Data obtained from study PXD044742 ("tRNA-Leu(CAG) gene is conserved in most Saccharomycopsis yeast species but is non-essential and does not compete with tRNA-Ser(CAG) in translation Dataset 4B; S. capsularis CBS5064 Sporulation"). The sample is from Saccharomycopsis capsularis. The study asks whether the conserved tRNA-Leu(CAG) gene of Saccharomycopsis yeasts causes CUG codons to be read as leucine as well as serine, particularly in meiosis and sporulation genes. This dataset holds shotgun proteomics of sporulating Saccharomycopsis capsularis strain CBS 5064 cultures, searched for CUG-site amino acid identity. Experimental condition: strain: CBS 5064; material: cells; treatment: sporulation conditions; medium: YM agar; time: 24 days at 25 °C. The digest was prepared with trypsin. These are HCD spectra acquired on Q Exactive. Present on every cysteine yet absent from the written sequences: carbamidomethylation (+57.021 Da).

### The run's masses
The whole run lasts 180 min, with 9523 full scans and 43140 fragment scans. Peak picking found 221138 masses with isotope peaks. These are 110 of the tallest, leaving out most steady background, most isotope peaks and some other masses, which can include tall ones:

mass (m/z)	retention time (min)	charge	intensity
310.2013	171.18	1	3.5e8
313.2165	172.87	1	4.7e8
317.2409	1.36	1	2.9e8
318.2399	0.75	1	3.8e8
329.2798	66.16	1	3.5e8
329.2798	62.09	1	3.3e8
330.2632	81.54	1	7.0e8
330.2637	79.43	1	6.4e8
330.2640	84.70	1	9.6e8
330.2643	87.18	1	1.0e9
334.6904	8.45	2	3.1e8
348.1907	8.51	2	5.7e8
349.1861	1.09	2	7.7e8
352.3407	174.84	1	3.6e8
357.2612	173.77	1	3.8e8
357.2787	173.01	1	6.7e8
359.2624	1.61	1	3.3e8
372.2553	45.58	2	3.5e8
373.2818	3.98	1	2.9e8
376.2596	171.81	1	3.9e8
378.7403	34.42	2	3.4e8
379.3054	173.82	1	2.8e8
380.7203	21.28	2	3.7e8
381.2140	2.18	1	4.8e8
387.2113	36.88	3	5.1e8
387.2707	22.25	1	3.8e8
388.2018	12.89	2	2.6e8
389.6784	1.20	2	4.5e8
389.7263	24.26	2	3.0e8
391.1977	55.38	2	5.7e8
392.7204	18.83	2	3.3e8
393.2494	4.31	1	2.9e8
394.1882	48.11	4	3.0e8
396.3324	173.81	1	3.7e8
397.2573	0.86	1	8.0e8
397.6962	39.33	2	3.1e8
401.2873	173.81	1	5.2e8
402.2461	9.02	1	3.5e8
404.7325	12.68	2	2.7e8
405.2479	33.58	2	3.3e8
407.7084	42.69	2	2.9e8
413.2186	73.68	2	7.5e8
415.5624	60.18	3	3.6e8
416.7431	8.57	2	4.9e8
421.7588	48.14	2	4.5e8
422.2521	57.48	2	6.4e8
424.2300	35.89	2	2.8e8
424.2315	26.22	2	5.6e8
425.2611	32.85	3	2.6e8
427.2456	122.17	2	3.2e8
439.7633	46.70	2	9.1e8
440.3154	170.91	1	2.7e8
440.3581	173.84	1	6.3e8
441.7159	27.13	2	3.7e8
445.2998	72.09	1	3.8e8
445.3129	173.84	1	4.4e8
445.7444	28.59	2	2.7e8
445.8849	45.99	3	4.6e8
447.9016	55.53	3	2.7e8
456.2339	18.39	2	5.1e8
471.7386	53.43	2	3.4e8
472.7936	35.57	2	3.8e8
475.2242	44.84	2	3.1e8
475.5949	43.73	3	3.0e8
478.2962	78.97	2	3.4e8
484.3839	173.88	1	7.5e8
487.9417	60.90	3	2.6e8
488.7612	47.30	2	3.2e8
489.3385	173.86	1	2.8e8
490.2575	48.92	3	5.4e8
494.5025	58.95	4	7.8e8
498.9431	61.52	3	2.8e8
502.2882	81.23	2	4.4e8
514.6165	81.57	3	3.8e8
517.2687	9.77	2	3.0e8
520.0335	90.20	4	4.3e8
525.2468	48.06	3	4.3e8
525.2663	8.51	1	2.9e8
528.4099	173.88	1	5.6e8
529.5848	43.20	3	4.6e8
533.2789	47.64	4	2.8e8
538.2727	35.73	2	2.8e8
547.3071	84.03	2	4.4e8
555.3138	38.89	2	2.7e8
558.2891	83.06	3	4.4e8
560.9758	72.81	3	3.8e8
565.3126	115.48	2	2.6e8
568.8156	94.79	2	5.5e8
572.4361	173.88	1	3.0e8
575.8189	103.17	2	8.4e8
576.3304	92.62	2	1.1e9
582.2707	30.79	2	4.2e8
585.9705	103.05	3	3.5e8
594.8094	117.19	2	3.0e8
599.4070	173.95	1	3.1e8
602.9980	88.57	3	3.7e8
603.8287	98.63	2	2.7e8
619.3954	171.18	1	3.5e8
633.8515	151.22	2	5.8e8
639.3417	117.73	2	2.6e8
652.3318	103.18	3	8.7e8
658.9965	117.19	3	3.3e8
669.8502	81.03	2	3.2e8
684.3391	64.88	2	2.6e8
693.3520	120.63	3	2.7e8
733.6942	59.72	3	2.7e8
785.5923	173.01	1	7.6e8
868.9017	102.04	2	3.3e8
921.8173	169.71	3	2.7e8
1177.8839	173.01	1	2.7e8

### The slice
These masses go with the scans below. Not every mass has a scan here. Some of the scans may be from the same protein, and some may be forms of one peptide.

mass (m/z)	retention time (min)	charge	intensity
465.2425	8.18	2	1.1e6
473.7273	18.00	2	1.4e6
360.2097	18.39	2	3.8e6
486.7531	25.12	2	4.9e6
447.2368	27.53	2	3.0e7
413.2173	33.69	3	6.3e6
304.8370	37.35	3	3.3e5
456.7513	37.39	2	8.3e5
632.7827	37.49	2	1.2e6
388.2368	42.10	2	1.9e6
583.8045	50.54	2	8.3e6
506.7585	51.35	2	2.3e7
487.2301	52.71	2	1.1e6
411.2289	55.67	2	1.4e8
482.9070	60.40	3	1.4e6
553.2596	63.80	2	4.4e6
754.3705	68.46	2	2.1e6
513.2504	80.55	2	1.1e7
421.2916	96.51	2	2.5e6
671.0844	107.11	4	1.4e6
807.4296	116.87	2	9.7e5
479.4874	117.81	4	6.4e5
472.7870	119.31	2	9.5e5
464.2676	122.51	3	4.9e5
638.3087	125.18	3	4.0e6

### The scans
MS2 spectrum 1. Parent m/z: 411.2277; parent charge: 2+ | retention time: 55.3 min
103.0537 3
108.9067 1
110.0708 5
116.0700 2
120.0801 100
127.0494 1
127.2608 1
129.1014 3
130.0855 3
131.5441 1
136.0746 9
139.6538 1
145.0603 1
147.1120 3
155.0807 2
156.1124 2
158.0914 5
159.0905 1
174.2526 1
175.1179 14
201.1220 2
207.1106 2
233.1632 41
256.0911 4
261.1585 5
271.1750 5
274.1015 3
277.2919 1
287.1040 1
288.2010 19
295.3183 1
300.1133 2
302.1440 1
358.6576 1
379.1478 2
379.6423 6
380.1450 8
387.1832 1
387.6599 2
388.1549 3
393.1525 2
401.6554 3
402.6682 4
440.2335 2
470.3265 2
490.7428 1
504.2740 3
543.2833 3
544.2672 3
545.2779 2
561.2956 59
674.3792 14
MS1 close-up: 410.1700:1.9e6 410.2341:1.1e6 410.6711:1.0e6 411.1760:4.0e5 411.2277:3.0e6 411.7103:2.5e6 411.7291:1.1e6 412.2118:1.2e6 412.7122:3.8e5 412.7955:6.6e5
Interpretation: FIGDKNK 0.95
Peak labels:
103.0537 3 ?
108.9067 1 ?
110.0708 5 ?
116.0700 2 ?
120.0801 100 F immonium
127.0494 1 ?
127.2608 1 ?
129.1014 3 y1-H2O
130.0855 3 y1-NH3
131.5441 1 ?
136.0746 9 ?
139.6538 1 ?
145.0603 1 ?
147.1120 3 y1
155.0807 2 ?
156.1124 2 ?
158.0914 5 ?
159.0905 1 ?
174.2526 1 ?
175.1179 14 ?
201.1220 2 ?
207.1106 2 ?
233.1632 41 a2
256.0911 4 ?
261.1585 5 b2
271.1750 5 ?
274.1015 3 ?
277.2919 1 ?
287.1040 1 ?
288.2010 19 ?
295.3183 1 ?
300.1133 2 ?
302.1440 1 ?
358.6576 1 ?
379.1478 2 ?
379.6423 6 ?
380.1450 8 ?
387.1832 1 ?
387.6599 2 ?
388.1549 3 ?
393.1525 2 ?
401.6554 3 ?
402.6682 4 ?
440.2335 2 ?
470.3265 2 ?
490.7428 1 ?
504.2740 3 y4
543.2833 3 ?
544.2672 3 ?
545.2779 2 ?
561.2956 59 b5
674.3792 14 y6

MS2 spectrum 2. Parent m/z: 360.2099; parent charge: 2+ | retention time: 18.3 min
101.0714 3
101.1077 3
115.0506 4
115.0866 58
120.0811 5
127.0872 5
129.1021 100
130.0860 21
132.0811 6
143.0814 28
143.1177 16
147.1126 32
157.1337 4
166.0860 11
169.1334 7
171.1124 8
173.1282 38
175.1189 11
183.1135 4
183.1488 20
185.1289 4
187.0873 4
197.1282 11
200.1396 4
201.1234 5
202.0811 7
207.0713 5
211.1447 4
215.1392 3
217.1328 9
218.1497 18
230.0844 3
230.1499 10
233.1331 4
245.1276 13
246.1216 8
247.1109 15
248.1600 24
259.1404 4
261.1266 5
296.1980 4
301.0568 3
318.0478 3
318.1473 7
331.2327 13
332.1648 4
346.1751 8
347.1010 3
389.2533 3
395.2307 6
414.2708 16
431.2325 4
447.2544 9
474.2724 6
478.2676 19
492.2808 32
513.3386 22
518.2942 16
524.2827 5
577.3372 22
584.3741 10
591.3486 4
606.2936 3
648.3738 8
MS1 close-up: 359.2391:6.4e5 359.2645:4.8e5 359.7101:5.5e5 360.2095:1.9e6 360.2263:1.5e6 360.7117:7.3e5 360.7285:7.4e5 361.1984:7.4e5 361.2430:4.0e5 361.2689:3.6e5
Interpretation: AAVM(+15.99)ALK 0.80; else AAVM(+15.99)LAK 0.05; else something else 0.15
These differ by one swap of neighbours.
Peak labels under the best match:
101.0714 3 ?
101.1077 3 K immonium
115.0506 4 ?
115.0866 58 a2
120.0811 5 ?
127.0872 5 ?
129.1021 100 y1-H2O
130.0860 21 y1-NH3
132.0811 6 ?
143.0814 28 b2
143.1177 16 ?
147.1126 32 y1
157.1337 4 ?
166.0860 11 ?
169.1334 7 ?
171.1124 8 ?
173.1282 38 ?
175.1189 11 ?
183.1135 4 ?
183.1488 20 ?
185.1289 4 ?
187.0873 4 ?
197.1282 11 ?
200.1396 4 ?
201.1234 5 ?
202.0811 7 ?
207.0713 5 ?
211.1447 4 ?
215.1392 3 ?
217.1328 9 ?
218.1497 18 ?
230.0844 3 ?
230.1499 10 ?
233.1331 4 ?
245.1276 13 ?
246.1216 8 ?
247.1109 15 ?
248.1600 24 ?
259.1404 4 ?
261.1266 5 ?
296.1980 4 ?
301.0568 3 ?
318.0478 3 ?
318.1473 7 internal AVM(+15.99)
331.2327 13 y3
332.1648 4 internal M(+15.99)AL
346.1751 8 ?
347.1010 3 ?
389.2533 3 ?
395.2307 6 ?
414.2708 16 y4-CH4SO
431.2325 4 internal VM(+15.99)AL
447.2544 9 ?
474.2724 6 ?
478.2676 19 y4
492.2808 32 ?
513.3386 22 y5-CH4SO
518.2942 16 ?
524.2827 5 ?
577.3372 22 y5
584.3741 10 y6-CH4SO
591.3486 4 ?
606.2936 3 ?
648.3738 8 y6

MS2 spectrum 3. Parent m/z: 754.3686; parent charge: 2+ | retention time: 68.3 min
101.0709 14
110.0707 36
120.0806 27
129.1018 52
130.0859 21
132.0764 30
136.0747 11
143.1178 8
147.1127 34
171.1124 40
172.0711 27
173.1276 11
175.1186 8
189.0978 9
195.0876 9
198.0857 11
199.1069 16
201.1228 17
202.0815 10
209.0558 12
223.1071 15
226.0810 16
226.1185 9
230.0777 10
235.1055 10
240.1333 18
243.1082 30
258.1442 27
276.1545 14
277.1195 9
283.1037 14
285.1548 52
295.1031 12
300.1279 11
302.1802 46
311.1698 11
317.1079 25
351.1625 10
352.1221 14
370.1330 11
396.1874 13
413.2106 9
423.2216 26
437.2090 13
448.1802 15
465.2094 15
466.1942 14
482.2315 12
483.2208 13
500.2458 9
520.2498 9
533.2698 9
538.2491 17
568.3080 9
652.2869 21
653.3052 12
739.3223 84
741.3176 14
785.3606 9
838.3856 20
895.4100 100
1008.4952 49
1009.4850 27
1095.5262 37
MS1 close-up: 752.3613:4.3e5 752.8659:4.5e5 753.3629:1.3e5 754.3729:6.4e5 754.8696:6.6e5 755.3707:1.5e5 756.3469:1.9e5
Interpretation: no reliable match

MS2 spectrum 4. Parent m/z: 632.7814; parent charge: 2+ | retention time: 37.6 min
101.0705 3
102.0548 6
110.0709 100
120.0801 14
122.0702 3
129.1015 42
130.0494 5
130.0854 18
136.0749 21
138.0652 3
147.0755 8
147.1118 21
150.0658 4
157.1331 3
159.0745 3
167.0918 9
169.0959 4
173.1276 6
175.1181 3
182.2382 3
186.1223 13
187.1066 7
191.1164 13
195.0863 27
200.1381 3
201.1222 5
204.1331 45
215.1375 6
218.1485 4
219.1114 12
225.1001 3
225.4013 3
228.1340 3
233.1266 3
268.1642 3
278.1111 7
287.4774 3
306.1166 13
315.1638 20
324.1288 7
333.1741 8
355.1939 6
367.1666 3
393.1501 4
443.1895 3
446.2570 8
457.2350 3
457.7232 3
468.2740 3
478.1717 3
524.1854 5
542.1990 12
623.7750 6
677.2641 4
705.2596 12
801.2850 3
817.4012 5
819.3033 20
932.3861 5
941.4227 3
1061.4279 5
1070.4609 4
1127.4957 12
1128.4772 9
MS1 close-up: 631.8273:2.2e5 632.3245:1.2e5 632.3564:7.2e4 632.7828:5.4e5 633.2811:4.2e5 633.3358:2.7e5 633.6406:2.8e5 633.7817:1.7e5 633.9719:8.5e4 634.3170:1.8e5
Interpretation: HGESMYNLEGK 0.99
Peak labels:
101.0705 3 ?
102.0548 6 E immonium
110.0709 100 H immonium
120.0801 14 ?
122.0702 3 ?
129.1015 42 y1-H2O
130.0494 5 ?
130.0854 18 y1-NH3
136.0749 21 Y immonium
138.0652 3 ?
147.0755 8 ?
147.1118 21 y1
150.0658 4 ?
157.1331 3 ?
159.0745 3 ?
167.0918 9 a2
169.0959 4 ?
173.1276 6 ?
175.1181 3 ?
182.2382 3 ?
186.1223 13 y2-H2O
187.1066 7 y2-NH3
191.1164 13 ?
195.0863 27 b2
200.1381 3 internal NL-CO
201.1222 5 ?
204.1331 45 y2
215.1375 6 ?
218.1485 4 ?
219.1114 12 ?
225.1001 3 ?
225.4013 3 ?
228.1340 3 internal NL
233.1266 3 ?
268.1642 3 ?
278.1111 7 internal YN
287.4774 3 ?
306.1166 13 b3-H2O
315.1638 20 y3-H2O
324.1288 7 b3
333.1741 8 y3
355.1939 6 ?
367.1666 3 ?
393.1501 4 b4-H2O
443.1895 3 ?
446.2570 8 y4
457.2350 3 ?
457.7232 3 ?
468.2740 3 ?
478.1717 3 ?
524.1854 5 b5-H2O
542.1990 12 b5
623.7750 6 precursor-H2O^2
677.2641 4 a6
705.2596 12 b6
801.2850 3 b7-H2O
817.4012 5 ?
819.3033 20 b7
932.3861 5 b8
941.4227 3 ?
1061.4279 5 b9
1070.4609 4 ?
1127.4957 12 y10
1128.4772 9 ?

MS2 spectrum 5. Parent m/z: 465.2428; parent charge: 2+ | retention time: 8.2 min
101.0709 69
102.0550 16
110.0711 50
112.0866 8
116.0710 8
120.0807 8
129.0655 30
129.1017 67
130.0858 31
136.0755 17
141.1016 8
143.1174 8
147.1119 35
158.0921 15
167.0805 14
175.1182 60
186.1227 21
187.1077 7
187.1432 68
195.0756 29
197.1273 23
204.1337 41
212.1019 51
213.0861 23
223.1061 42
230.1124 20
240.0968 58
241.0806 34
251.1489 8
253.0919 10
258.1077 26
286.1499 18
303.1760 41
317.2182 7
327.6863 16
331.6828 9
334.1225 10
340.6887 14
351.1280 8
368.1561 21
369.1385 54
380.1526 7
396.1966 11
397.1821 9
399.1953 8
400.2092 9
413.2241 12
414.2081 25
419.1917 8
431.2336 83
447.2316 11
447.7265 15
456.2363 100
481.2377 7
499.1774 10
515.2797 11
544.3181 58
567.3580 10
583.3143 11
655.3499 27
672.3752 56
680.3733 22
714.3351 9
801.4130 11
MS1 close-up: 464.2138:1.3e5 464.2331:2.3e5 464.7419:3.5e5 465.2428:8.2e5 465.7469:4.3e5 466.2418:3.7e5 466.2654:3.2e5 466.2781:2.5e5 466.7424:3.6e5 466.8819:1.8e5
Interpretation: QEQIQQR 0.99
Peak labels:
101.0709 69 a1
102.0550 16 E immonium
110.0711 50 ?
112.0866 8 R-NH3 immonium
116.0710 8 ?
120.0807 8 ?
129.0655 30 ?
129.1017 67 ?
130.0858 31 ?
136.0755 17 ?
141.1016 8 ?
143.1174 8 ?
147.1119 35 ?
158.0921 15 y1-NH3
167.0805 14 ?
175.1182 60 y1
186.1227 21 ?
187.1077 7 ?
187.1432 68 ?
195.0756 29 ?
197.1273 23 ?
204.1337 41 ?
212.1019 51 ?
213.0861 23 ?
223.1061 42 ?
230.1124 20 a2
240.0968 58 b2-H2O
241.0806 34 b2-NH3
251.1489 8 ?
253.0919 10 ?
258.1077 26 b2
286.1499 18 y2-NH3
303.1760 41 y2
317.2182 7 ?
327.6863 16 ?
331.6828 9 ?
334.1225 10 ?
340.6887 14 ?
351.1280 8 ?
368.1561 21 b3-H2O
369.1385 54 b3-NH3
380.1526 7 ?
396.1966 11 ?
397.1821 9 ?
399.1953 8 ?
400.2092 9 ?
413.2241 12 y3-H2O
414.2081 25 y3-NH3
419.1917 8 ?
431.2336 83 y3
447.2316 11 ?
447.7265 15 ?
456.2363 100 precursor-H2O^2
481.2377 7 b4-H2O
499.1774 10 ?
515.2797 11 ?
544.3181 58 y4
567.3580 10 ?
583.3143 11 ?
655.3499 27 y5-NH3
672.3752 56 y5
680.3733 22 ?
714.3351 9 ?
801.4130 11 y6

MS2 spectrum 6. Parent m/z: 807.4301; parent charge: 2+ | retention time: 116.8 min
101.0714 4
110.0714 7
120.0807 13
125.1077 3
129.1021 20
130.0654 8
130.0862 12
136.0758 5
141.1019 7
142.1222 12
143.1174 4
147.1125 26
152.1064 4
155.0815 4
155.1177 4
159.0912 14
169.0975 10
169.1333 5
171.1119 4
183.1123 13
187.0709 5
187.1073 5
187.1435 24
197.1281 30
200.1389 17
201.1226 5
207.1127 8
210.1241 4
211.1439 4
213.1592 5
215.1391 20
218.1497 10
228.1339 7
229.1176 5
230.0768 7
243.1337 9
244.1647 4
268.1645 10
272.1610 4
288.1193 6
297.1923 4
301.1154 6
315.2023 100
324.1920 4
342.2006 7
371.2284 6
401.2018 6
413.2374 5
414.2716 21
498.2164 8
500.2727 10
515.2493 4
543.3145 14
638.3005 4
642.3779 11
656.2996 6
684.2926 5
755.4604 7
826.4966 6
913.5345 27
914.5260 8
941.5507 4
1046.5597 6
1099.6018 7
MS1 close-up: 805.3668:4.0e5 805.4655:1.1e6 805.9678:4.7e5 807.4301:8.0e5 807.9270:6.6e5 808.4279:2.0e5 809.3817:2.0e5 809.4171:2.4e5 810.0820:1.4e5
Interpretation: unassigned

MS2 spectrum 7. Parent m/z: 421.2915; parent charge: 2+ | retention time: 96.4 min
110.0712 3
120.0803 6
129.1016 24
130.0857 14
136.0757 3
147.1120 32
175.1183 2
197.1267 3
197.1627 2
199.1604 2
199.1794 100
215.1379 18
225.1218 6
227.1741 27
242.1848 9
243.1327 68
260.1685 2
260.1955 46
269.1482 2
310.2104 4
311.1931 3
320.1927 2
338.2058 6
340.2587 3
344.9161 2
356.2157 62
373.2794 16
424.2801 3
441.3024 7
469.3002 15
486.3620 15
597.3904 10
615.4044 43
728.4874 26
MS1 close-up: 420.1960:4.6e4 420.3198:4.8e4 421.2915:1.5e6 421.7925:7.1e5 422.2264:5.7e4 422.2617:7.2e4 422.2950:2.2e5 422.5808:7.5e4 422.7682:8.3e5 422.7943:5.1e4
Interpretation: IIEILLK 0.25; else LIEILLK 0.25; else ILELLLK 0.25; else ILEIILK 0.25
I/L variants: identical fragment masses.
Peak labels under the best match:
110.0712 3 ?
120.0803 6 ?
129.1016 24 y1-H2O
130.0857 14 y1-NH3
136.0757 3 ?
147.1120 32 y1
175.1183 2 ?
197.1267 3 ?
197.1627 2 ?
199.1604 2 ?
199.1794 100 a2
215.1379 18 internal IE-CO
225.1218 6 internal IE-H2O
227.1741 27 b2
242.1848 9 y2-H2O
243.1327 68 internal IE
260.1685 2 ?
260.1955 46 y2
269.1482 2 ?
310.2104 4 ?
311.1931 3 ?
320.1927 2 ?
338.2058 6 b3-H2O
340.2587 3 internal ILL
344.9161 2 ?
356.2157 62 b3
373.2794 16 y3
424.2801 3 ?
441.3024 7 a4
469.3002 15 b4
486.3620 15 y4
597.3904 10 y5-H2O
615.4044 43 y5
728.4874 26 y6

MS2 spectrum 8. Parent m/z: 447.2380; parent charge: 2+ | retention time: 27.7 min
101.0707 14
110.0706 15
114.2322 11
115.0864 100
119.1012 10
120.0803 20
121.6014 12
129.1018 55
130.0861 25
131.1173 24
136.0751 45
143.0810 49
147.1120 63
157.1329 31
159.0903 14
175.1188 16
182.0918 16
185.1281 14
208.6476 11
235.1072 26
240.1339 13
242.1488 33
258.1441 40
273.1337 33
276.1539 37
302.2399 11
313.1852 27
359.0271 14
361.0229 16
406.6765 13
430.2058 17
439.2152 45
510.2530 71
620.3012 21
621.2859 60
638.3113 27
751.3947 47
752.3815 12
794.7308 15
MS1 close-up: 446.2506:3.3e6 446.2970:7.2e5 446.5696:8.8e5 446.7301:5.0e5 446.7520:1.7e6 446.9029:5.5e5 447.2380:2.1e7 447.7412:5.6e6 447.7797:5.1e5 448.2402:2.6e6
Interpretation: AALQAYEK 0.99
Peak labels:
101.0707 14 Q immonium
110.0706 15 ?
114.2322 11 ?
115.0864 100 a2
119.1012 10 ?
120.0803 20 ?
121.6014 12 ?
129.1018 55 y1-H2O
130.0861 25 y1-NH3
131.1173 24 ?
136.0751 45 Y immonium
143.0810 49 b2
147.1120 63 y1
157.1329 31 internal AL-CO
159.0903 14 ?
175.1188 16 ?
182.0918 16 ?
185.1281 14 internal AL
208.6476 11 ?
235.1072 26 internal AY
240.1339 13 ?
242.1488 33 internal LQ
258.1441 40 y2-H2O
273.1337 33 ?
276.1539 37 y2
302.2399 11 ?
313.1852 27 internal ALQ
359.0271 14 ?
361.0229 16 ?
406.6765 13 ?
430.2058 17 ?
439.2152 45 y3
510.2530 71 y4
620.3012 21 y5-H2O
621.2859 60 y5-NH3
638.3113 27 y5
751.3947 47 y6
752.3815 12 ?
794.7308 15 ?

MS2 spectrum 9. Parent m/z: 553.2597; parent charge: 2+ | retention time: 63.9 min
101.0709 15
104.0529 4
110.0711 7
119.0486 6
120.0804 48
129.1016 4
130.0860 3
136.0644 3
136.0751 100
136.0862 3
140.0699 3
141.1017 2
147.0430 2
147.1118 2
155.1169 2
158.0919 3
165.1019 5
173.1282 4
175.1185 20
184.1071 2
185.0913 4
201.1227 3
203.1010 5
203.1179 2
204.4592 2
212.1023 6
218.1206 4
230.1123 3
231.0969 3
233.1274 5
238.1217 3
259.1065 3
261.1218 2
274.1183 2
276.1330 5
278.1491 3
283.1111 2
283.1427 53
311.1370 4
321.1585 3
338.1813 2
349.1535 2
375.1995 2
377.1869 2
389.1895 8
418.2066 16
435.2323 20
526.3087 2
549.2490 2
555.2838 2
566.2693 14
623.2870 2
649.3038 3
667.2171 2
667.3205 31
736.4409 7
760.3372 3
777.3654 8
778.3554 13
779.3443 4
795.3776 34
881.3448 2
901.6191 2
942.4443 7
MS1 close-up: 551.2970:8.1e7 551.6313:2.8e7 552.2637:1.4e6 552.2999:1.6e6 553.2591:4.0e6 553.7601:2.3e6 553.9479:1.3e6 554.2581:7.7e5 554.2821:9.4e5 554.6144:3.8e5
Interpretation: YFQTMPYR 0.99
Peak labels:
101.0709 15 Q immonium
104.0529 4 M immonium
110.0711 7 ?
119.0486 6 ?
120.0804 48 F immonium
129.1016 4 ?
130.0860 3 ?
136.0644 3 ?
136.0751 100 Y immonium
136.0862 3 ?
140.0699 3 ?
141.1017 2 ?
147.0430 2 ?
147.1118 2 ?
155.1169 2 ?
158.0919 3 y1-NH3
165.1019 5 ?
173.1282 4 ?
175.1185 20 y1
184.1071 2 ?
185.0913 4 ?
201.1227 3 ?
203.1010 5 ?
203.1179 2 ?
204.4592 2 ?
212.1023 6 internal QT-H2O
218.1206 4 ?
230.1123 3 internal QT
231.0969 3 ?
233.1274 5 internal PY-CO
238.1217 3 ?
259.1065 3 ?
261.1218 2 internal PY
274.1183 2 ?
276.1330 5 internal FQ
278.1491 3 ?
283.1111 2 ?
283.1427 53 a2
311.1370 4 b2
321.1585 3 ?
338.1813 2 y2
349.1535 2 ?
375.1995 2 ?
377.1869 2 ?
389.1895 8 y6-H2O^2
418.2066 16 y3-NH3
435.2323 20 y3
526.3087 2 ?
549.2490 2 y4-NH3
555.2838 2 ?
566.2693 14 y4
623.2870 2 ?
649.3038 3 y5-H2O
667.2171 2 ?
667.3205 31 y5
736.4409 7 ?
760.3372 3 ?
777.3654 8 y6-H2O
778.3554 13 y6-NH3
779.3443 4 ?
795.3776 34 y6
881.3448 2 ?
901.6191 2 ?
942.4443 7 y7

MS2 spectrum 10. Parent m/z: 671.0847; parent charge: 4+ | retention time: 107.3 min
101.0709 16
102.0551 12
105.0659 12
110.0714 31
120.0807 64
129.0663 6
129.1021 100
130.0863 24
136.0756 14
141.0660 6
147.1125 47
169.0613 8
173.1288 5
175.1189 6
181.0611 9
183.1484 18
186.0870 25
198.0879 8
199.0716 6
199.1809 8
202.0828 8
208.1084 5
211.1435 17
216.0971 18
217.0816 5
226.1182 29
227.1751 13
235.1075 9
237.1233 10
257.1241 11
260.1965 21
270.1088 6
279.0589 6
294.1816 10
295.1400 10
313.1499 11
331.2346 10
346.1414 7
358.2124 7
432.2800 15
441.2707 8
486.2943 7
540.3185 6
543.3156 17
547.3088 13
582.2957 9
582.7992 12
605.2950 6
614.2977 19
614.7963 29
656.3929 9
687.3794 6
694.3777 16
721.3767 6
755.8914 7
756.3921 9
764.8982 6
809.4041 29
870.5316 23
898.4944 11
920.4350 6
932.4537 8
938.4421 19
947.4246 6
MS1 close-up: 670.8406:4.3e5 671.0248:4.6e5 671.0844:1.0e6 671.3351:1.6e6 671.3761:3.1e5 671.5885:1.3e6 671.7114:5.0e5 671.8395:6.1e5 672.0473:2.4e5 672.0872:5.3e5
Interpretation: no reliable match

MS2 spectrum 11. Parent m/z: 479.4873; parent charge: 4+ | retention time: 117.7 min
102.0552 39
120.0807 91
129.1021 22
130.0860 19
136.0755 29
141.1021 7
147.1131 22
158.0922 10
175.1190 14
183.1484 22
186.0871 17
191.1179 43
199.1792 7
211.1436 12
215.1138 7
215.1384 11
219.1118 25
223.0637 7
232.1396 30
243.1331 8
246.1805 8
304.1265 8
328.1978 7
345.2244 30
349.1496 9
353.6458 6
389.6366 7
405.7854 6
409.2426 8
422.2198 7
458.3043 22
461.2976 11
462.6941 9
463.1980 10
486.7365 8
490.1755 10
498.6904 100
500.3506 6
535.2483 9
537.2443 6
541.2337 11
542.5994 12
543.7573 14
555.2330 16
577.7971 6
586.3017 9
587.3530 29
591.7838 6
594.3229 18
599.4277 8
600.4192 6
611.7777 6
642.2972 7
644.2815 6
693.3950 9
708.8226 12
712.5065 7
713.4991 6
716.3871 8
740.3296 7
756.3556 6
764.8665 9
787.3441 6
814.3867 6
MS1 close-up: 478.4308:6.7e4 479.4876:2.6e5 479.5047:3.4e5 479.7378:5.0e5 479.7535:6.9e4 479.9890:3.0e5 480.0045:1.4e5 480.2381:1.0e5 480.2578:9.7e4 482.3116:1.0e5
Interpretation: unassigned

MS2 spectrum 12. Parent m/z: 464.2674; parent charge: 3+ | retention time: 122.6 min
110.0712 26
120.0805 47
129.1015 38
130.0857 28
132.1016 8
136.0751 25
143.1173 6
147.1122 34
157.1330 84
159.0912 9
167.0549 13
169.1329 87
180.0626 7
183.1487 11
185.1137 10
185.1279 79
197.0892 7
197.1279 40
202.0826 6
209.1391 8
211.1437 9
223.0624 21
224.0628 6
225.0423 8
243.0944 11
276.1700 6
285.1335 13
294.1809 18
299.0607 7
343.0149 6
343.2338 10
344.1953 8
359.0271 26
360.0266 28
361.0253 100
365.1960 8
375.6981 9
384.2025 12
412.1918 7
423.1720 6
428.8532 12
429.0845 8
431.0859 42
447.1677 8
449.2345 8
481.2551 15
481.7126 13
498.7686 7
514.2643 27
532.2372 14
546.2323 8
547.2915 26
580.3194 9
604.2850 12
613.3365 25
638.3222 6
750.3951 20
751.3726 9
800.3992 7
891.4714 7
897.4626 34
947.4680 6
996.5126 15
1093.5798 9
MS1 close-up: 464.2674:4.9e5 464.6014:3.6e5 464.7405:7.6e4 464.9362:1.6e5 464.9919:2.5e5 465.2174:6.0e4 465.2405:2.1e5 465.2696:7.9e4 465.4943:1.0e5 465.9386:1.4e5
Interpretation: LALPVFHVGYFK 0.99
Peak labels:
110.0712 26 H immonium
120.0805 47 F immonium
129.1015 38 y1-H2O
130.0857 28 y1-NH3
132.1016 8 ?
136.0751 25 Y immonium
143.1173 6 ?
147.1122 34 y1
157.1330 84 a2
159.0912 9 ?
167.0549 13 ?
169.1329 87 internal PV-CO
180.0626 7 ?
183.1487 11 internal LP-CO
185.1137 10 ?
185.1279 79 b2
197.0892 7 ?
197.1279 40 internal PV
202.0826 6 ?
209.1391 8 ?
211.1437 9 internal LP
223.0624 21 ?
224.0628 6 ?
225.0423 8 ?
243.0944 11 ?
276.1700 6 y2-H2O
285.1335 13 internal FH
294.1809 18 y2
299.0607 7 ?
343.0149 6 ?
343.2338 10 ?
344.1953 8 internal PVF
359.0271 26 ?
360.0266 28 ?
361.0253 100 ?
365.1960 8 y9^3
375.6981 9 y6^2
384.2025 12 internal VFH
412.1918 7 ?
423.1720 6 ?
428.8532 12 ?
429.0845 8 ?
431.0859 42 ?
447.1677 8 ?
449.2345 8 y7^2
481.2551 15 internal PVFH
481.7126 13 ?
498.7686 7 y8^2
514.2643 27 y4
532.2372 14 ?
546.2323 8 ?
547.2915 26 y9^2
580.3194 9 internal PVFHV
604.2850 12 ?
613.3365 25 y5
638.3222 6 ?
750.3951 20 y6
751.3726 9 ?
800.3992 7 ?
891.4714 7 ?
897.4626 34 y7
947.4680 6 ?
996.5126 15 y8
1093.5798 9 y9

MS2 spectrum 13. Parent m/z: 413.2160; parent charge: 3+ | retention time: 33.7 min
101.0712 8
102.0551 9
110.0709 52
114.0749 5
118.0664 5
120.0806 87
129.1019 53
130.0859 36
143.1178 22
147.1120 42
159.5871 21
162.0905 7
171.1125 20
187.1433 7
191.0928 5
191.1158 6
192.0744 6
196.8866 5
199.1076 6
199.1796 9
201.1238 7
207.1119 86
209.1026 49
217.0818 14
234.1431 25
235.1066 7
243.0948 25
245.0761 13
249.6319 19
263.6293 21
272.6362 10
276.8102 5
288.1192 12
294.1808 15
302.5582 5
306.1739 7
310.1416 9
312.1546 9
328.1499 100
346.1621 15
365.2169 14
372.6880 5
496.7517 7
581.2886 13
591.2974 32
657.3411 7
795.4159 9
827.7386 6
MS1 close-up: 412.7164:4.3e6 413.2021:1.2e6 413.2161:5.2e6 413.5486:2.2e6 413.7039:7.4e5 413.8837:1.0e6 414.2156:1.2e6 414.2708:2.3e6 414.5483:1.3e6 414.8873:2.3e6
Interpretation: HAHPTLSEAFK 0.99
Peak labels:
101.0712 8 ?
102.0551 9 E immonium
110.0709 52 H immonium
114.0749 5 ?
118.0664 5 ?
120.0806 87 F immonium
129.1019 53 y1-H2O
130.0859 36 y1-NH3
143.1178 22 ?
147.1120 42 y1
159.5871 21 ?
162.0905 7 ?
171.1125 20 internal PT-CO
187.1433 7 ?
191.0928 5 b2-H2O
191.1158 6 ?
192.0744 6 ?
196.8866 5 ?
199.1076 6 internal PT
199.1796 9 ?
201.1238 7 internal LS
207.1119 86 ?
209.1026 49 b2
217.0818 14 internal SE
234.1431 25 ?
235.1066 7 ?
243.0948 25 ?
245.0761 13 ?
249.6319 19 ?
263.6293 21 b5-H2O^2
272.6362 10 b5^2
276.8102 5 ?
288.1192 12 internal SEA
294.1808 15 y2
302.5582 5 ?
306.1739 7 ?
310.1416 9 ?
312.1546 9 ?
328.1499 100 b3-H2O
346.1621 15 b3
365.2169 14 y3
372.6880 5 b7^2
496.7517 7 ?
581.2886 13 y5
591.2974 32 ?
657.3411 7 b6
795.4159 9 y7
827.7386 6 ?

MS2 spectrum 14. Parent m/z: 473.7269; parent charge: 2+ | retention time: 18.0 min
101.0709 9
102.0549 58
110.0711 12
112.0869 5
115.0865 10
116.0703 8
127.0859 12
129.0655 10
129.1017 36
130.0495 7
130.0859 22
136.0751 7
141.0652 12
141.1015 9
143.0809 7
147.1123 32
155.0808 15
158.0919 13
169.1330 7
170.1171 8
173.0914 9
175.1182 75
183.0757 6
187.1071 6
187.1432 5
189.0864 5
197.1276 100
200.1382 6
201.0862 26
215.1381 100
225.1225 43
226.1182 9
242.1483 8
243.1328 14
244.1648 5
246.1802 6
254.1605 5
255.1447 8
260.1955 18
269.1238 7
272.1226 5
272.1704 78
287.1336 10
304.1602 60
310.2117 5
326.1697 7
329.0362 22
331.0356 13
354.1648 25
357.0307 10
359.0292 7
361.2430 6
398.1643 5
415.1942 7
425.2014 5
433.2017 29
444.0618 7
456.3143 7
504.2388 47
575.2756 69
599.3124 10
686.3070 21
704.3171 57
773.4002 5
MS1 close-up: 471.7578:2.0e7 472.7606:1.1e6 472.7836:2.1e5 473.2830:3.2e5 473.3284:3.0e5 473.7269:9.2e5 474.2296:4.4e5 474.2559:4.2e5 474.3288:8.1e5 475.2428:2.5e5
Interpretation: ELEAAEER 0.99
Peak labels:
101.0709 9 ?
102.0549 58 a1
110.0711 12 ?
112.0869 5 R-NH3 immonium
115.0865 10 internal AA-CO
116.0703 8 ?
127.0859 12 ?
129.0655 10 ?
129.1017 36 ?
130.0495 7 ?
130.0859 22 ?
136.0751 7 ?
141.0652 12 ?
141.1015 9 ?
143.0809 7 internal AA
147.1123 32 ?
155.0808 15 ?
158.0919 13 y1-NH3
169.1330 7 ?
170.1171 8 ?
173.0914 9 internal EA-CO
175.1182 75 y1
183.0757 6 internal EA-H2O
187.1071 6 ?
187.1432 5 ?
189.0864 5 ?
197.1276 100 ?
200.1382 6 ?
201.0862 26 internal EA
215.1381 100 a2
225.1225 43 b2-H2O
226.1182 9 ?
242.1483 8 ?
243.1328 14 b2
244.1648 5 ?
246.1802 6 ?
254.1605 5 ?
255.1447 8 ?
260.1955 18 ?
269.1238 7 ?
272.1226 5 internal EAA
272.1704 78 ?
287.1336 10 y2-NH3
304.1602 60 y2
310.2117 5 ?
326.1697 7 ?
329.0362 22 ?
331.0356 13 ?
354.1648 25 b3-H2O
357.0307 10 ?
359.0292 7 ?
361.2430 6 ?
398.1643 5 ?
415.1942 7 y3-H2O
425.2014 5 b4-H2O
433.2017 29 y3
444.0618 7 ?
456.3143 7 ?
504.2388 47 y4
575.2756 69 y5
599.3124 10 ?
686.3070 21 y6-H2O
704.3171 57 y6
773.4002 5 ?

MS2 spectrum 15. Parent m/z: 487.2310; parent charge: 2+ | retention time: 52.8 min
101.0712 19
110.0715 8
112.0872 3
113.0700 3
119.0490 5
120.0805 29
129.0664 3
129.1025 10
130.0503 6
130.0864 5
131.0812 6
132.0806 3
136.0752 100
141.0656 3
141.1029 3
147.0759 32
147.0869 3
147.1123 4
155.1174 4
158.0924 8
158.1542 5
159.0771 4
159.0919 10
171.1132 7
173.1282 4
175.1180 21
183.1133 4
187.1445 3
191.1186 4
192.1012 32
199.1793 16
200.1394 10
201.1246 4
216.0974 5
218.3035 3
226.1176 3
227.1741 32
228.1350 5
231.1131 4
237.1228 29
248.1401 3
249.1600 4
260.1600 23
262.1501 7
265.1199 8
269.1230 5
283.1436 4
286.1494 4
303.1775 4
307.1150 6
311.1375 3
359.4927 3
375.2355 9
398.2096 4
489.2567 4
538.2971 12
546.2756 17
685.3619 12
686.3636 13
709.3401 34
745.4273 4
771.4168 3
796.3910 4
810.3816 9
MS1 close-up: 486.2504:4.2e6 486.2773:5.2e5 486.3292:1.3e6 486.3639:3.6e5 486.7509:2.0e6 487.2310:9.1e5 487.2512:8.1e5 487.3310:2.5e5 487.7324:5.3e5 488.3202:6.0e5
Interpretation: YTYGWQR 0.99
Peak labels:
101.0712 19 Q immonium
110.0715 8 ?
112.0872 3 R-NH3 immonium
113.0700 3 ?
119.0490 5 ?
120.0805 29 ?
129.0664 3 ?
129.1025 10 ?
130.0503 6 ?
130.0864 5 ?
131.0812 6 ?
132.0806 3 ?
136.0752 100 Y immonium
141.0656 3 ?
141.1029 3 ?
147.0759 32 ?
147.0869 3 ?
147.1123 4 ?
155.1174 4 ?
158.0924 8 y1-NH3
158.1542 5 ?
159.0771 4 ?
159.0919 10 W immonium
171.1132 7 ?
173.1282 4 ?
175.1180 21 y1
183.1133 4 ?
187.1445 3 ?
191.1186 4 ?
192.1012 32 ?
199.1793 16 ?
200.1394 10 ?
201.1246 4 ?
216.0974 5 ?
218.3035 3 ?
226.1176 3 ?
227.1741 32 ?
228.1350 5 ?
231.1131 4 ?
237.1228 29 a2
248.1401 3 ?
249.1600 4 ?
260.1600 23 ?
262.1501 7 ?
265.1199 8 b2
269.1230 5 ?
283.1436 4 ?
286.1494 4 y2-NH3
303.1775 4 y2
307.1150 6 ?
311.1375 3 ?
359.4927 3 ?
375.2355 9 ?
398.2096 4 ?
489.2567 4 y3
538.2971 12 ?
546.2756 17 y4
685.3619 12 ?
686.3636 13 ?
709.3401 34 y5
745.4273 4 ?
771.4168 3 ?
796.3910 4 ?
810.3816 9 y6

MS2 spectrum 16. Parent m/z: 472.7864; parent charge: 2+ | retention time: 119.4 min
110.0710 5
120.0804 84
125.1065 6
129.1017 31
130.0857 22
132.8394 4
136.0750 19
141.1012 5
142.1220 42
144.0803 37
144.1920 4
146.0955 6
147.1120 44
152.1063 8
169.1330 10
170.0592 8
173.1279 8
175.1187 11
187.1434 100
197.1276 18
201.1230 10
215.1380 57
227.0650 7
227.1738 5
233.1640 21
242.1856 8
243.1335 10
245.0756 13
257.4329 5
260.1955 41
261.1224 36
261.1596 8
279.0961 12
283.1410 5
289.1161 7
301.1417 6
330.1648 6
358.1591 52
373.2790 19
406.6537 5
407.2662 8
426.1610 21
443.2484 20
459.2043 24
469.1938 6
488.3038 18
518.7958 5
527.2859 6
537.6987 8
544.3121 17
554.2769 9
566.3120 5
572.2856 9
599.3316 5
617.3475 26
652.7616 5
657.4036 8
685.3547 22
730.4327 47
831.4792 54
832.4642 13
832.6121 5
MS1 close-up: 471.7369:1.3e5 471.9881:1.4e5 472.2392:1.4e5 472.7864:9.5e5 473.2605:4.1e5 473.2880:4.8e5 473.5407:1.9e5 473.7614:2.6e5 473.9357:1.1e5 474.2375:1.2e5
Interpretation: ITIEDILK 0.50; else LTLEDILK 0.50
I/L variants: identical fragment masses.
Peak labels under the best match:
110.0710 5 ?
120.0804 84 ?
125.1065 6 ?
129.1017 31 y1-H2O
130.0857 22 y1-NH3
132.8394 4 ?
136.0750 19 ?
141.1012 5 ?
142.1220 42 ?
144.0803 37 ?
144.1920 4 ?
146.0955 6 ?
147.1120 44 y1
152.1063 8 ?
169.1330 10 ?
170.0592 8 ?
173.1279 8 ?
175.1187 11 ?
187.1434 100 a2
197.1276 18 b2-H2O
201.1230 10 ?
215.1380 57 b2
227.0650 7 internal ED-H2O
227.1738 5 internal IL
233.1640 21 ?
242.1856 8 y2-H2O
243.1335 10 internal IE
245.0756 13 internal ED
257.4329 5 ?
260.1955 41 y2
261.1224 36 ?
261.1596 8 ?
279.0961 12 ?
283.1410 5 ?
289.1161 7 ?
301.1417 6 ?
330.1648 6 ?
358.1591 52 internal IED
373.2790 19 y3
406.6537 5 ?
407.2662 8 ?
426.1610 21 ?
443.2484 20 ?
459.2043 24 internal TIED
469.1938 6 ?
488.3038 18 y4
518.7958 5 ?
527.2859 6 ?
537.6987 8 ?
544.3121 17 ?
554.2769 9 b5-H2O
566.3120 5 ?
572.2856 9 b5
599.3316 5 y5-H2O
617.3475 26 y5
652.7616 5 ?
657.4036 8 ?
685.3547 22 ?
730.4327 47 y6
831.4792 54 y7
832.4642 13 ?
832.6121 5 ?

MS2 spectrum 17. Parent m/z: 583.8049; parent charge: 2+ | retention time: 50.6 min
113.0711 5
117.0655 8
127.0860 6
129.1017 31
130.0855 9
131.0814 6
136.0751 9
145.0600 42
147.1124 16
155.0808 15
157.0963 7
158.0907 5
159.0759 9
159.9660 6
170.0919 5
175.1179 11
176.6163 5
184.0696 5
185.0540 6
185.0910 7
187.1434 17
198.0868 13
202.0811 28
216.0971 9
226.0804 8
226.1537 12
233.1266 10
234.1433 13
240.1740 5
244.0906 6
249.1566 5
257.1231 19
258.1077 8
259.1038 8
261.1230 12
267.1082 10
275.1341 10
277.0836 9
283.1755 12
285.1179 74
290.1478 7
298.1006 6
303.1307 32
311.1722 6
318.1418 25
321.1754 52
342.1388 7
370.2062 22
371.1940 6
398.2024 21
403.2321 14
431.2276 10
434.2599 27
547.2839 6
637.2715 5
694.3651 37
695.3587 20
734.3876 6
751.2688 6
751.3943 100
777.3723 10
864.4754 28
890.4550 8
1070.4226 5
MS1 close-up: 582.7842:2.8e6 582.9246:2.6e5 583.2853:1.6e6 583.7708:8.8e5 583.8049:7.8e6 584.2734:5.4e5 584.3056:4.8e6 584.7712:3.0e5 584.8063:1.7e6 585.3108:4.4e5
Interpretation: SGGTIGPYISSK 0.99
Peak labels:
113.0711 5 ?
117.0655 8 a2
127.0860 6 internal GP-CO
129.1017 31 y1-H2O
130.0855 9 y1-NH3
131.0814 6 internal GT-CO
136.0751 9 Y immonium
145.0600 42 b2
147.1124 16 y1
155.0808 15 internal GP
157.0963 7 ?
158.0907 5 ?
159.0759 9 internal GT
159.9660 6 ?
170.0919 5 ?
175.1179 11 ?
176.6163 5 ?
184.0696 5 b3-H2O
185.0540 6 ?
185.0910 7 ?
187.1434 17 ?
198.0868 13 internal GGT-H2O
202.0811 28 b3
216.0971 9 internal GGT
226.0804 8 ?
226.1537 12 ?
233.1266 10 internal PY-CO
234.1433 13 y2
240.1740 5 ?
244.0906 6 ?
249.1566 5 ?
257.1231 19 ?
258.1077 8 ?
259.1038 8 ?
261.1230 12 internal PY
267.1082 10 ?
275.1341 10 a4
277.0836 9 ?
283.1755 12 ?
285.1179 74 b4-H2O
290.1478 7 ?
298.1006 6 ?
303.1307 32 b4
311.1722 6 ?
318.1418 25 internal GPY
321.1754 52 y3
342.1388 7 ?
370.2062 22 ?
371.1940 6 ?
398.2024 21 b5-H2O
403.2321 14 ?
431.2276 10 internal IGPY
434.2599 27 y4
547.2839 6 ?
637.2715 5 ?
694.3651 37 y6
695.3587 20 ?
734.3876 6 ?
751.2688 6 ?
751.3943 100 y7
777.3723 10 ?
864.4754 28 y8
890.4550 8 ?
1070.4226 5 ?

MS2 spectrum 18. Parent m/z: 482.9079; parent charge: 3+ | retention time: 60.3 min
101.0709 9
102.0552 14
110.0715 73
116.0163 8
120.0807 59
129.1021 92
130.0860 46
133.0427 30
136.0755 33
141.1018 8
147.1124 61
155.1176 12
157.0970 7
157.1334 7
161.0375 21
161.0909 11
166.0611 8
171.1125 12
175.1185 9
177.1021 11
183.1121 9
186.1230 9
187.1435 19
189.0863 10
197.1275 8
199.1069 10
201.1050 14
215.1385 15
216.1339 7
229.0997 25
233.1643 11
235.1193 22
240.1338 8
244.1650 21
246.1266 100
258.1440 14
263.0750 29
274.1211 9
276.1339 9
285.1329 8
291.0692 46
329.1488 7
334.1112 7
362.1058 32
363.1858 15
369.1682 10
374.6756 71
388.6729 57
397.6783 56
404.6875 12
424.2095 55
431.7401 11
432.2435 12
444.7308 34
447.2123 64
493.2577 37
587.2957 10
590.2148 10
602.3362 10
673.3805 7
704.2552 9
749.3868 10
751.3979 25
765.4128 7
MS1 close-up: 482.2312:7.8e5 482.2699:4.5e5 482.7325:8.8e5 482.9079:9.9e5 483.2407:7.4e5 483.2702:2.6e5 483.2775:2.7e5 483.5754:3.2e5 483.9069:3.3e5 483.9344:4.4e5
Interpretation: CITSPHFQISEK 0.99
Peak labels:
101.0709 9 Q immonium
102.0552 14 E immonium
110.0715 73 H immonium
116.0163 8 ?
120.0807 59 F immonium
129.1021 92 y1-H2O
130.0860 46 y1-NH3
133.0427 30 a1
136.0755 33 ?
141.1018 8 ?
147.1124 61 y1
155.1176 12 ?
157.0970 7 ?
157.1334 7 ?
161.0375 21 ?
161.0909 11 ?
166.0611 8 ?
171.1125 12 ?
175.1185 9 ?
177.1021 11 ?
183.1121 9 ?
186.1230 9 ?
187.1435 19 ?
189.0863 10 ?
197.1275 8 ?
199.1069 10 ?
201.1050 14 ?
215.1385 15 ?
216.1339 7 ?
229.0997 25 ?
233.1643 11 ?
235.1193 22 ?
240.1338 8 ?
244.1650 21 ?
246.1266 100 a2
258.1440 14 y2-H2O
263.0750 29 ?
274.1211 9 b2
276.1339 9 ?
285.1329 8 ?
291.0692 46 ?
329.1488 7 ?
334.1112 7 ?
362.1058 32 ?
363.1858 15 y3
369.1682 10 ?
374.6756 71 ?
388.6729 57 ?
397.6783 56 ?
404.6875 12 ?
424.2095 55 ?
431.7401 11 ?
432.2435 12 ?
444.7308 34 y7^2
447.2123 64 ?
493.2577 37 y8^2
587.2957 10 y10^2
590.2148 10 ?
602.3362 10 ?
673.3805 7 ?
704.2552 9 ?
749.3868 10 ?
751.3979 25 y6
765.4128 7 ?

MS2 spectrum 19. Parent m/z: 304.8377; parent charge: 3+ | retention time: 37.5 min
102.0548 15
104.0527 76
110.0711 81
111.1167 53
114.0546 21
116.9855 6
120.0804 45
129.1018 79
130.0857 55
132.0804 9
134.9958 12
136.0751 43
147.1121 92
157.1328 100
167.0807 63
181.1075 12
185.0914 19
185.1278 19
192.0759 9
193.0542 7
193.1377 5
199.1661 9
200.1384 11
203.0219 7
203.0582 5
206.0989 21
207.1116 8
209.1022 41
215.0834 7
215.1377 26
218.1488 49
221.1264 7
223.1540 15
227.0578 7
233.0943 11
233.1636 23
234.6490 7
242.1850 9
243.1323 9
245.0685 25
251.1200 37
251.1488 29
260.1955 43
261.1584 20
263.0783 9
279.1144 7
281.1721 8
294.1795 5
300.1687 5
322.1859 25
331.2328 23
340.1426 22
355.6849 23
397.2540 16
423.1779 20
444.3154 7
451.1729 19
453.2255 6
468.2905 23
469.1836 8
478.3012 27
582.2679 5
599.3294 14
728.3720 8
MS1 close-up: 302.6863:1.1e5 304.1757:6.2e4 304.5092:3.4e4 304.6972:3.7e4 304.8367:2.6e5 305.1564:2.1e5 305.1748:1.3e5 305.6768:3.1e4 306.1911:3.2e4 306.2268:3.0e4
Interpretation: ALEMAHLK 0.99
Peak labels:
102.0548 15 E immonium
104.0527 76 M immonium
110.0711 81 H immonium
111.1167 53 ?
114.0546 21 ?
116.9855 6 ?
120.0804 45 ?
129.1018 79 y1-H2O
130.0857 55 y1-NH3
132.0804 9 ?
134.9958 12 ?
136.0751 43 ?
147.1121 92 y1
157.1328 100 a2
167.0807 63 ?
181.1075 12 ?
185.0914 19 ?
185.1278 19 b2
192.0759 9 ?
193.0542 7 ?
193.1377 5 ?
199.1661 9 ?
200.1384 11 ?
203.0219 7 ?
203.0582 5 ?
206.0989 21 ?
207.1116 8 ?
209.1022 41 ?
215.0834 7 ?
215.1377 26 ?
218.1488 49 ?
221.1264 7 ?
223.1540 15 ?
227.0578 7 ?
233.0943 11 ?
233.1636 23 ?
234.6490 7 y4^2
242.1850 9 y2-H2O
243.1323 9 ?
245.0685 25 ?
251.1200 37 ?
251.1488 29 ?
260.1955 43 y2
261.1584 20 ?
263.0783 9 ?
279.1144 7 ?
281.1721 8 ?
294.1795 5 ?
300.1687 5 y5^2
322.1859 25 internal AHL
331.2328 23 ?
340.1426 22 internal MAH
355.6849 23 y6-H2O^2
397.2540 16 y3
423.1779 20 ?
444.3154 7 ?
451.1729 19 ?
453.2255 6 internal MAHL
468.2905 23 y4
469.1836 8 internal EMAH
478.3012 27 ?
582.2679 5 ?
599.3294 14 y5
728.3720 8 y6

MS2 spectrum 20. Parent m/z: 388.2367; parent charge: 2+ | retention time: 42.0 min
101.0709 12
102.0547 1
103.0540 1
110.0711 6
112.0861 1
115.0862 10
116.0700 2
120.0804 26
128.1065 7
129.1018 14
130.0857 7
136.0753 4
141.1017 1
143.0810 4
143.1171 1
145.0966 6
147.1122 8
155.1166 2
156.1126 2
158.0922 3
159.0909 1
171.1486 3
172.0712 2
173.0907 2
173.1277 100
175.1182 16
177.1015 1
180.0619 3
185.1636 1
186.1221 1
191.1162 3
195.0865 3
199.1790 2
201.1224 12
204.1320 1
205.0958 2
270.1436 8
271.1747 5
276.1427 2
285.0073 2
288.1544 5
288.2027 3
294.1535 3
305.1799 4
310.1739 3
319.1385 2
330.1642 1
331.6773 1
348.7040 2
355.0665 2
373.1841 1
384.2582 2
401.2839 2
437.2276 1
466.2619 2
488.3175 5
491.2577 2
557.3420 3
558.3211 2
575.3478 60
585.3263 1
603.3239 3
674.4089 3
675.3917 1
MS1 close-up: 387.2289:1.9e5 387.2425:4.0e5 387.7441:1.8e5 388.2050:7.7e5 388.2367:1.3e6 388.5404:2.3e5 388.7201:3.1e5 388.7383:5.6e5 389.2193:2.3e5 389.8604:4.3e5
Interpretation: TVSSLLR 0.50; else TVSSIIR 0.50
I/L variants: identical fragment masses.
Peak labels under the best match:
101.0709 12 ?
102.0547 1 ?
103.0540 1 ?
110.0711 6 ?
112.0861 1 R-NH3 immonium
115.0862 10 ?
116.0700 2 ?
120.0804 26 ?
128.1065 7 ?
129.1018 14 ?
130.0857 7 ?
136.0753 4 ?
141.1017 1 ?
143.0810 4 ?
143.1171 1 ?
145.0966 6 ?
147.1122 8 ?
155.1166 2 ?
156.1126 2 ?
158.0922 3 y1-NH3
159.0909 1 ?
171.1486 3 ?
172.0712 2 ?
173.0907 2 ?
173.1277 100 a2
175.1182 16 y1
177.1015 1 ?
180.0619 3 ?
185.1636 1 ?
186.1221 1 ?
191.1162 3 ?
195.0865 3 ?
199.1790 2 ?
201.1224 12 b2
204.1320 1 ?
205.0958 2 ?
270.1436 8 b3-H2O
271.1747 5 y2-NH3
276.1427 2 ?
285.0073 2 ?
288.1544 5 b3
288.2027 3 y2
294.1535 3 ?
305.1799 4 ?
310.1739 3 ?
319.1385 2 ?
330.1642 1 ?
331.6773 1 ?
348.7040 2 ?
355.0665 2 ?
373.1841 1 ?
384.2582 2 y3-NH3
401.2839 2 y3
437.2276 1 ?
466.2619 2 ?
488.3175 5 y4
491.2577 2 ?
557.3420 3 y5-H2O
558.3211 2 y5-NH3
575.3478 60 y5
585.3263 1 ?
603.3239 3 ?
674.4089 3 ?
675.3917 1 ?

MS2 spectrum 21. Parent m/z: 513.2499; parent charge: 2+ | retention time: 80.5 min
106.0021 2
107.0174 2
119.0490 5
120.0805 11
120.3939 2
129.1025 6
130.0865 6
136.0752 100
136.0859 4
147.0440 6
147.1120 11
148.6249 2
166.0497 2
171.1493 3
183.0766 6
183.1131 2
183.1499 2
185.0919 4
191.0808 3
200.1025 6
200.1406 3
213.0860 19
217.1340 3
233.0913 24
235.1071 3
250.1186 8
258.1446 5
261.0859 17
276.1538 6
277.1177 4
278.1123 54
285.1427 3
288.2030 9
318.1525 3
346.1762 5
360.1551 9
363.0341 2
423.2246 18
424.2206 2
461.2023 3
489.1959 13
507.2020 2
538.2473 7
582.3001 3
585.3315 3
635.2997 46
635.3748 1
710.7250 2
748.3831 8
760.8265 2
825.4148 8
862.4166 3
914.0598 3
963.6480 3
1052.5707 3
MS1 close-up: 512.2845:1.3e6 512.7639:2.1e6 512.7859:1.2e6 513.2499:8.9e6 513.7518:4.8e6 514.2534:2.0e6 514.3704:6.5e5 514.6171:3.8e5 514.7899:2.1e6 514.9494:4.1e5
Interpretation: YNIPDFEK 0.99
Peak labels:
106.0021 2 ?
107.0174 2 ?
119.0490 5 ?
120.0805 11 F immonium
120.3939 2 ?
129.1025 6 y1-H2O
130.0865 6 y1-NH3
136.0752 100 Y immonium
136.0859 4 ?
147.0440 6 ?
147.1120 11 y1
148.6249 2 ?
166.0497 2 ?
171.1493 3 ?
183.0766 6 ?
183.1131 2 ?
183.1499 2 ?
185.0919 4 internal PD-CO
191.0808 3 ?
200.1025 6 ?
200.1406 3 ?
213.0860 19 internal PD
217.1340 3 ?
233.0913 24 ?
235.1071 3 ?
250.1186 8 a2
258.1446 5 y2-H2O
261.0859 17 b2-NH3
276.1538 6 y2
277.1177 4 internal FE
278.1123 54 b2
285.1427 3 ?
288.2030 9 ?
318.1525 3 y5^2
346.1762 5 ?
360.1551 9 internal PDF
363.0341 2 ?
423.2246 18 y3
424.2206 2 ?
461.2023 3 ?
489.1959 13 internal PDFE
507.2020 2 ?
538.2473 7 y4
582.3001 3 ?
585.3315 3 ?
635.2997 46 y5
635.3748 1 ?
710.7250 2 ?
748.3831 8 y6
760.8265 2 ?
825.4148 8 ?
862.4166 3 ?
914.0598 3 ?
963.6480 3 ?
1052.5707 3 ?

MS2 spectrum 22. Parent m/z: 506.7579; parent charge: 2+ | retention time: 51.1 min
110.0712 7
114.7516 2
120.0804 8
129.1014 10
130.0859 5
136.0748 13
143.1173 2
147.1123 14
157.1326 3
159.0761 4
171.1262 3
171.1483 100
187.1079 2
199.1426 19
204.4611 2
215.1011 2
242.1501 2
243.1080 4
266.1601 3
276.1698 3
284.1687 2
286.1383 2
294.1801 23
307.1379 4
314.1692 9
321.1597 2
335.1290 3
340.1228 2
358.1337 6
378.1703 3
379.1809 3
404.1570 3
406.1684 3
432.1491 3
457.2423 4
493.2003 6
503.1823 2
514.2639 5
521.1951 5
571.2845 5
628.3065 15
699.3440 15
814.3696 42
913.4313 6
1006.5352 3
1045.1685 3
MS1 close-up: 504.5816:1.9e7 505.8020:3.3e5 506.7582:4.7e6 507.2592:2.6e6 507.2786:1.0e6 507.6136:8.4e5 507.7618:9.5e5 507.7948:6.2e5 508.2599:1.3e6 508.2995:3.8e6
Interpretation: AEIQNYFK 0.90
Peak labels:
110.0712 7 ?
114.7516 2 ?
120.0804 8 F immonium
129.1014 10 y1-H2O
130.0859 5 y1-NH3
136.0748 13 Y immonium
143.1173 2 ?
147.1123 14 y1
157.1326 3 ?
159.0761 4 ?
171.1262 3 ?
171.1483 100 ?
187.1079 2 ?
199.1426 19 ?
204.4611 2 ?
215.1011 2 ?
242.1501 2 ?
243.1080 4 ?
266.1601 3 ?
276.1698 3 y2-H2O
284.1687 2 ?
286.1383 2 ?
294.1801 23 y2
307.1379 4 ?
314.1692 9 b3
321.1597 2 ?
335.1290 3 ?
340.1228 2 ?
358.1337 6 ?
378.1703 3 ?
379.1809 3 ?
404.1570 3 ?
406.1684 3 internal QNY
432.1491 3 ?
457.2423 4 y3
493.2003 6 ?
503.1823 2 ?
514.2639 5 ?
521.1951 5 ?
571.2845 5 y4
628.3065 15 ?
699.3440 15 y5
814.3696 42 ?
913.4313 6 ?
1006.5352 3 ?
1045.1685 3 ?

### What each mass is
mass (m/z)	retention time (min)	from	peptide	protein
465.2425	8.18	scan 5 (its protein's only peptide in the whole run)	QEQIQQR	Septin (A0AAV5QUT5) (rests on one peptide)
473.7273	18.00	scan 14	ELEAAEER	a variant or close relative of DNA-directed RNA polymerase subunit (A0AAV5QHE5)
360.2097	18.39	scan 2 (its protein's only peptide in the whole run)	AAVM(+15.99)ALK (uncertain)	SUN-like protein 1 (A0AAV5QM08), if the peptide is right (rests on one peptide)
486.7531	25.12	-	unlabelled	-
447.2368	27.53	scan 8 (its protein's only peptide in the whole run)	AALQAYEK	Sgt2 protein (A0AAV5QPS9) (rests on one peptide)
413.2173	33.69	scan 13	HAHPTLSEAFK	Dihydrolipoyl dehydrogenase (A0AAV5QH61)
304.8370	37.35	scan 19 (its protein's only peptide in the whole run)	ALEMAHLK	Uncharacterized protein (A0AAV5QHW8) (rests on one peptide)
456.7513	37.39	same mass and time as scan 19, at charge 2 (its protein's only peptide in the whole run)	ALEMAHLK	Uncharacterized protein (A0AAV5QHW8) (rests on one peptide)
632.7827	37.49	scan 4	HGESMYNLEGK	fructose-2,6-bisphosphate 2-phosphatase (A0AAV5QTI0)
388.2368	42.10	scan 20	TVSSLLR (I or L uncertain)	DNA-directed RNA polymerase subunit (A0AAV5QHE5)
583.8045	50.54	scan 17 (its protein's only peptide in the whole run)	SGGTIGPYISSK	Metalloaminopeptidase (A0AAV5QEL0) (rests on one peptide)
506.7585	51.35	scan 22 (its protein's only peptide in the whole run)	AEIQNYFK	Emi1 protein (A0AAV5QGZ9) (rests on one peptide)
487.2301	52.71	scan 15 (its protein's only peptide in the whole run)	YTYGWQR	Zn(2+) transporter (A0AAV5QRJ9) (rests on one peptide)
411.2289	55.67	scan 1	FIGDKNK	Scp160 protein (A0AAV5QRJ1)
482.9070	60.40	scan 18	CITSPHFQISEK	Serine/threonine-protein phosphatase 2A 56 kDa regulatory subunit (A0AAV5QH59)
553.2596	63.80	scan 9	YFQTMPYR	Serine hydroxymethyltransferase (A0AAV5QFL8)
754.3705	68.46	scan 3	unlabelled	-
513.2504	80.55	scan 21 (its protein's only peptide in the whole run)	YNIPDFEK	Homocysteine/cysteine synthase (A0AAV5QLQ9) (rests on one peptide)
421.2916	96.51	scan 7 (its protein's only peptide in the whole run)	IIEILLK (I or L uncertain)	Mtr10 protein (A0AAV5QKB4) (rests on one peptide)
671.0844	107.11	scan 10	unlabelled	-
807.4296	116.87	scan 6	unlabelled	-
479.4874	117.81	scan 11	unlabelled	-
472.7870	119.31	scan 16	ITIEDILK (I or L uncertain)	Zim17 protein (A0AAV5QNM5)
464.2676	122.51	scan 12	LALPVFHVGYFK	DNA-directed RNA polymerase subunit (A0AAV5QHE5)
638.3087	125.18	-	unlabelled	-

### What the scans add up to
- Scans 12, 14 and 20: 3 peptides of DNA-directed RNA polymerase subunit (DASC09_014310, A0AAV5QHE5, Saccharomycopsis crataegensis) or of its close relatives.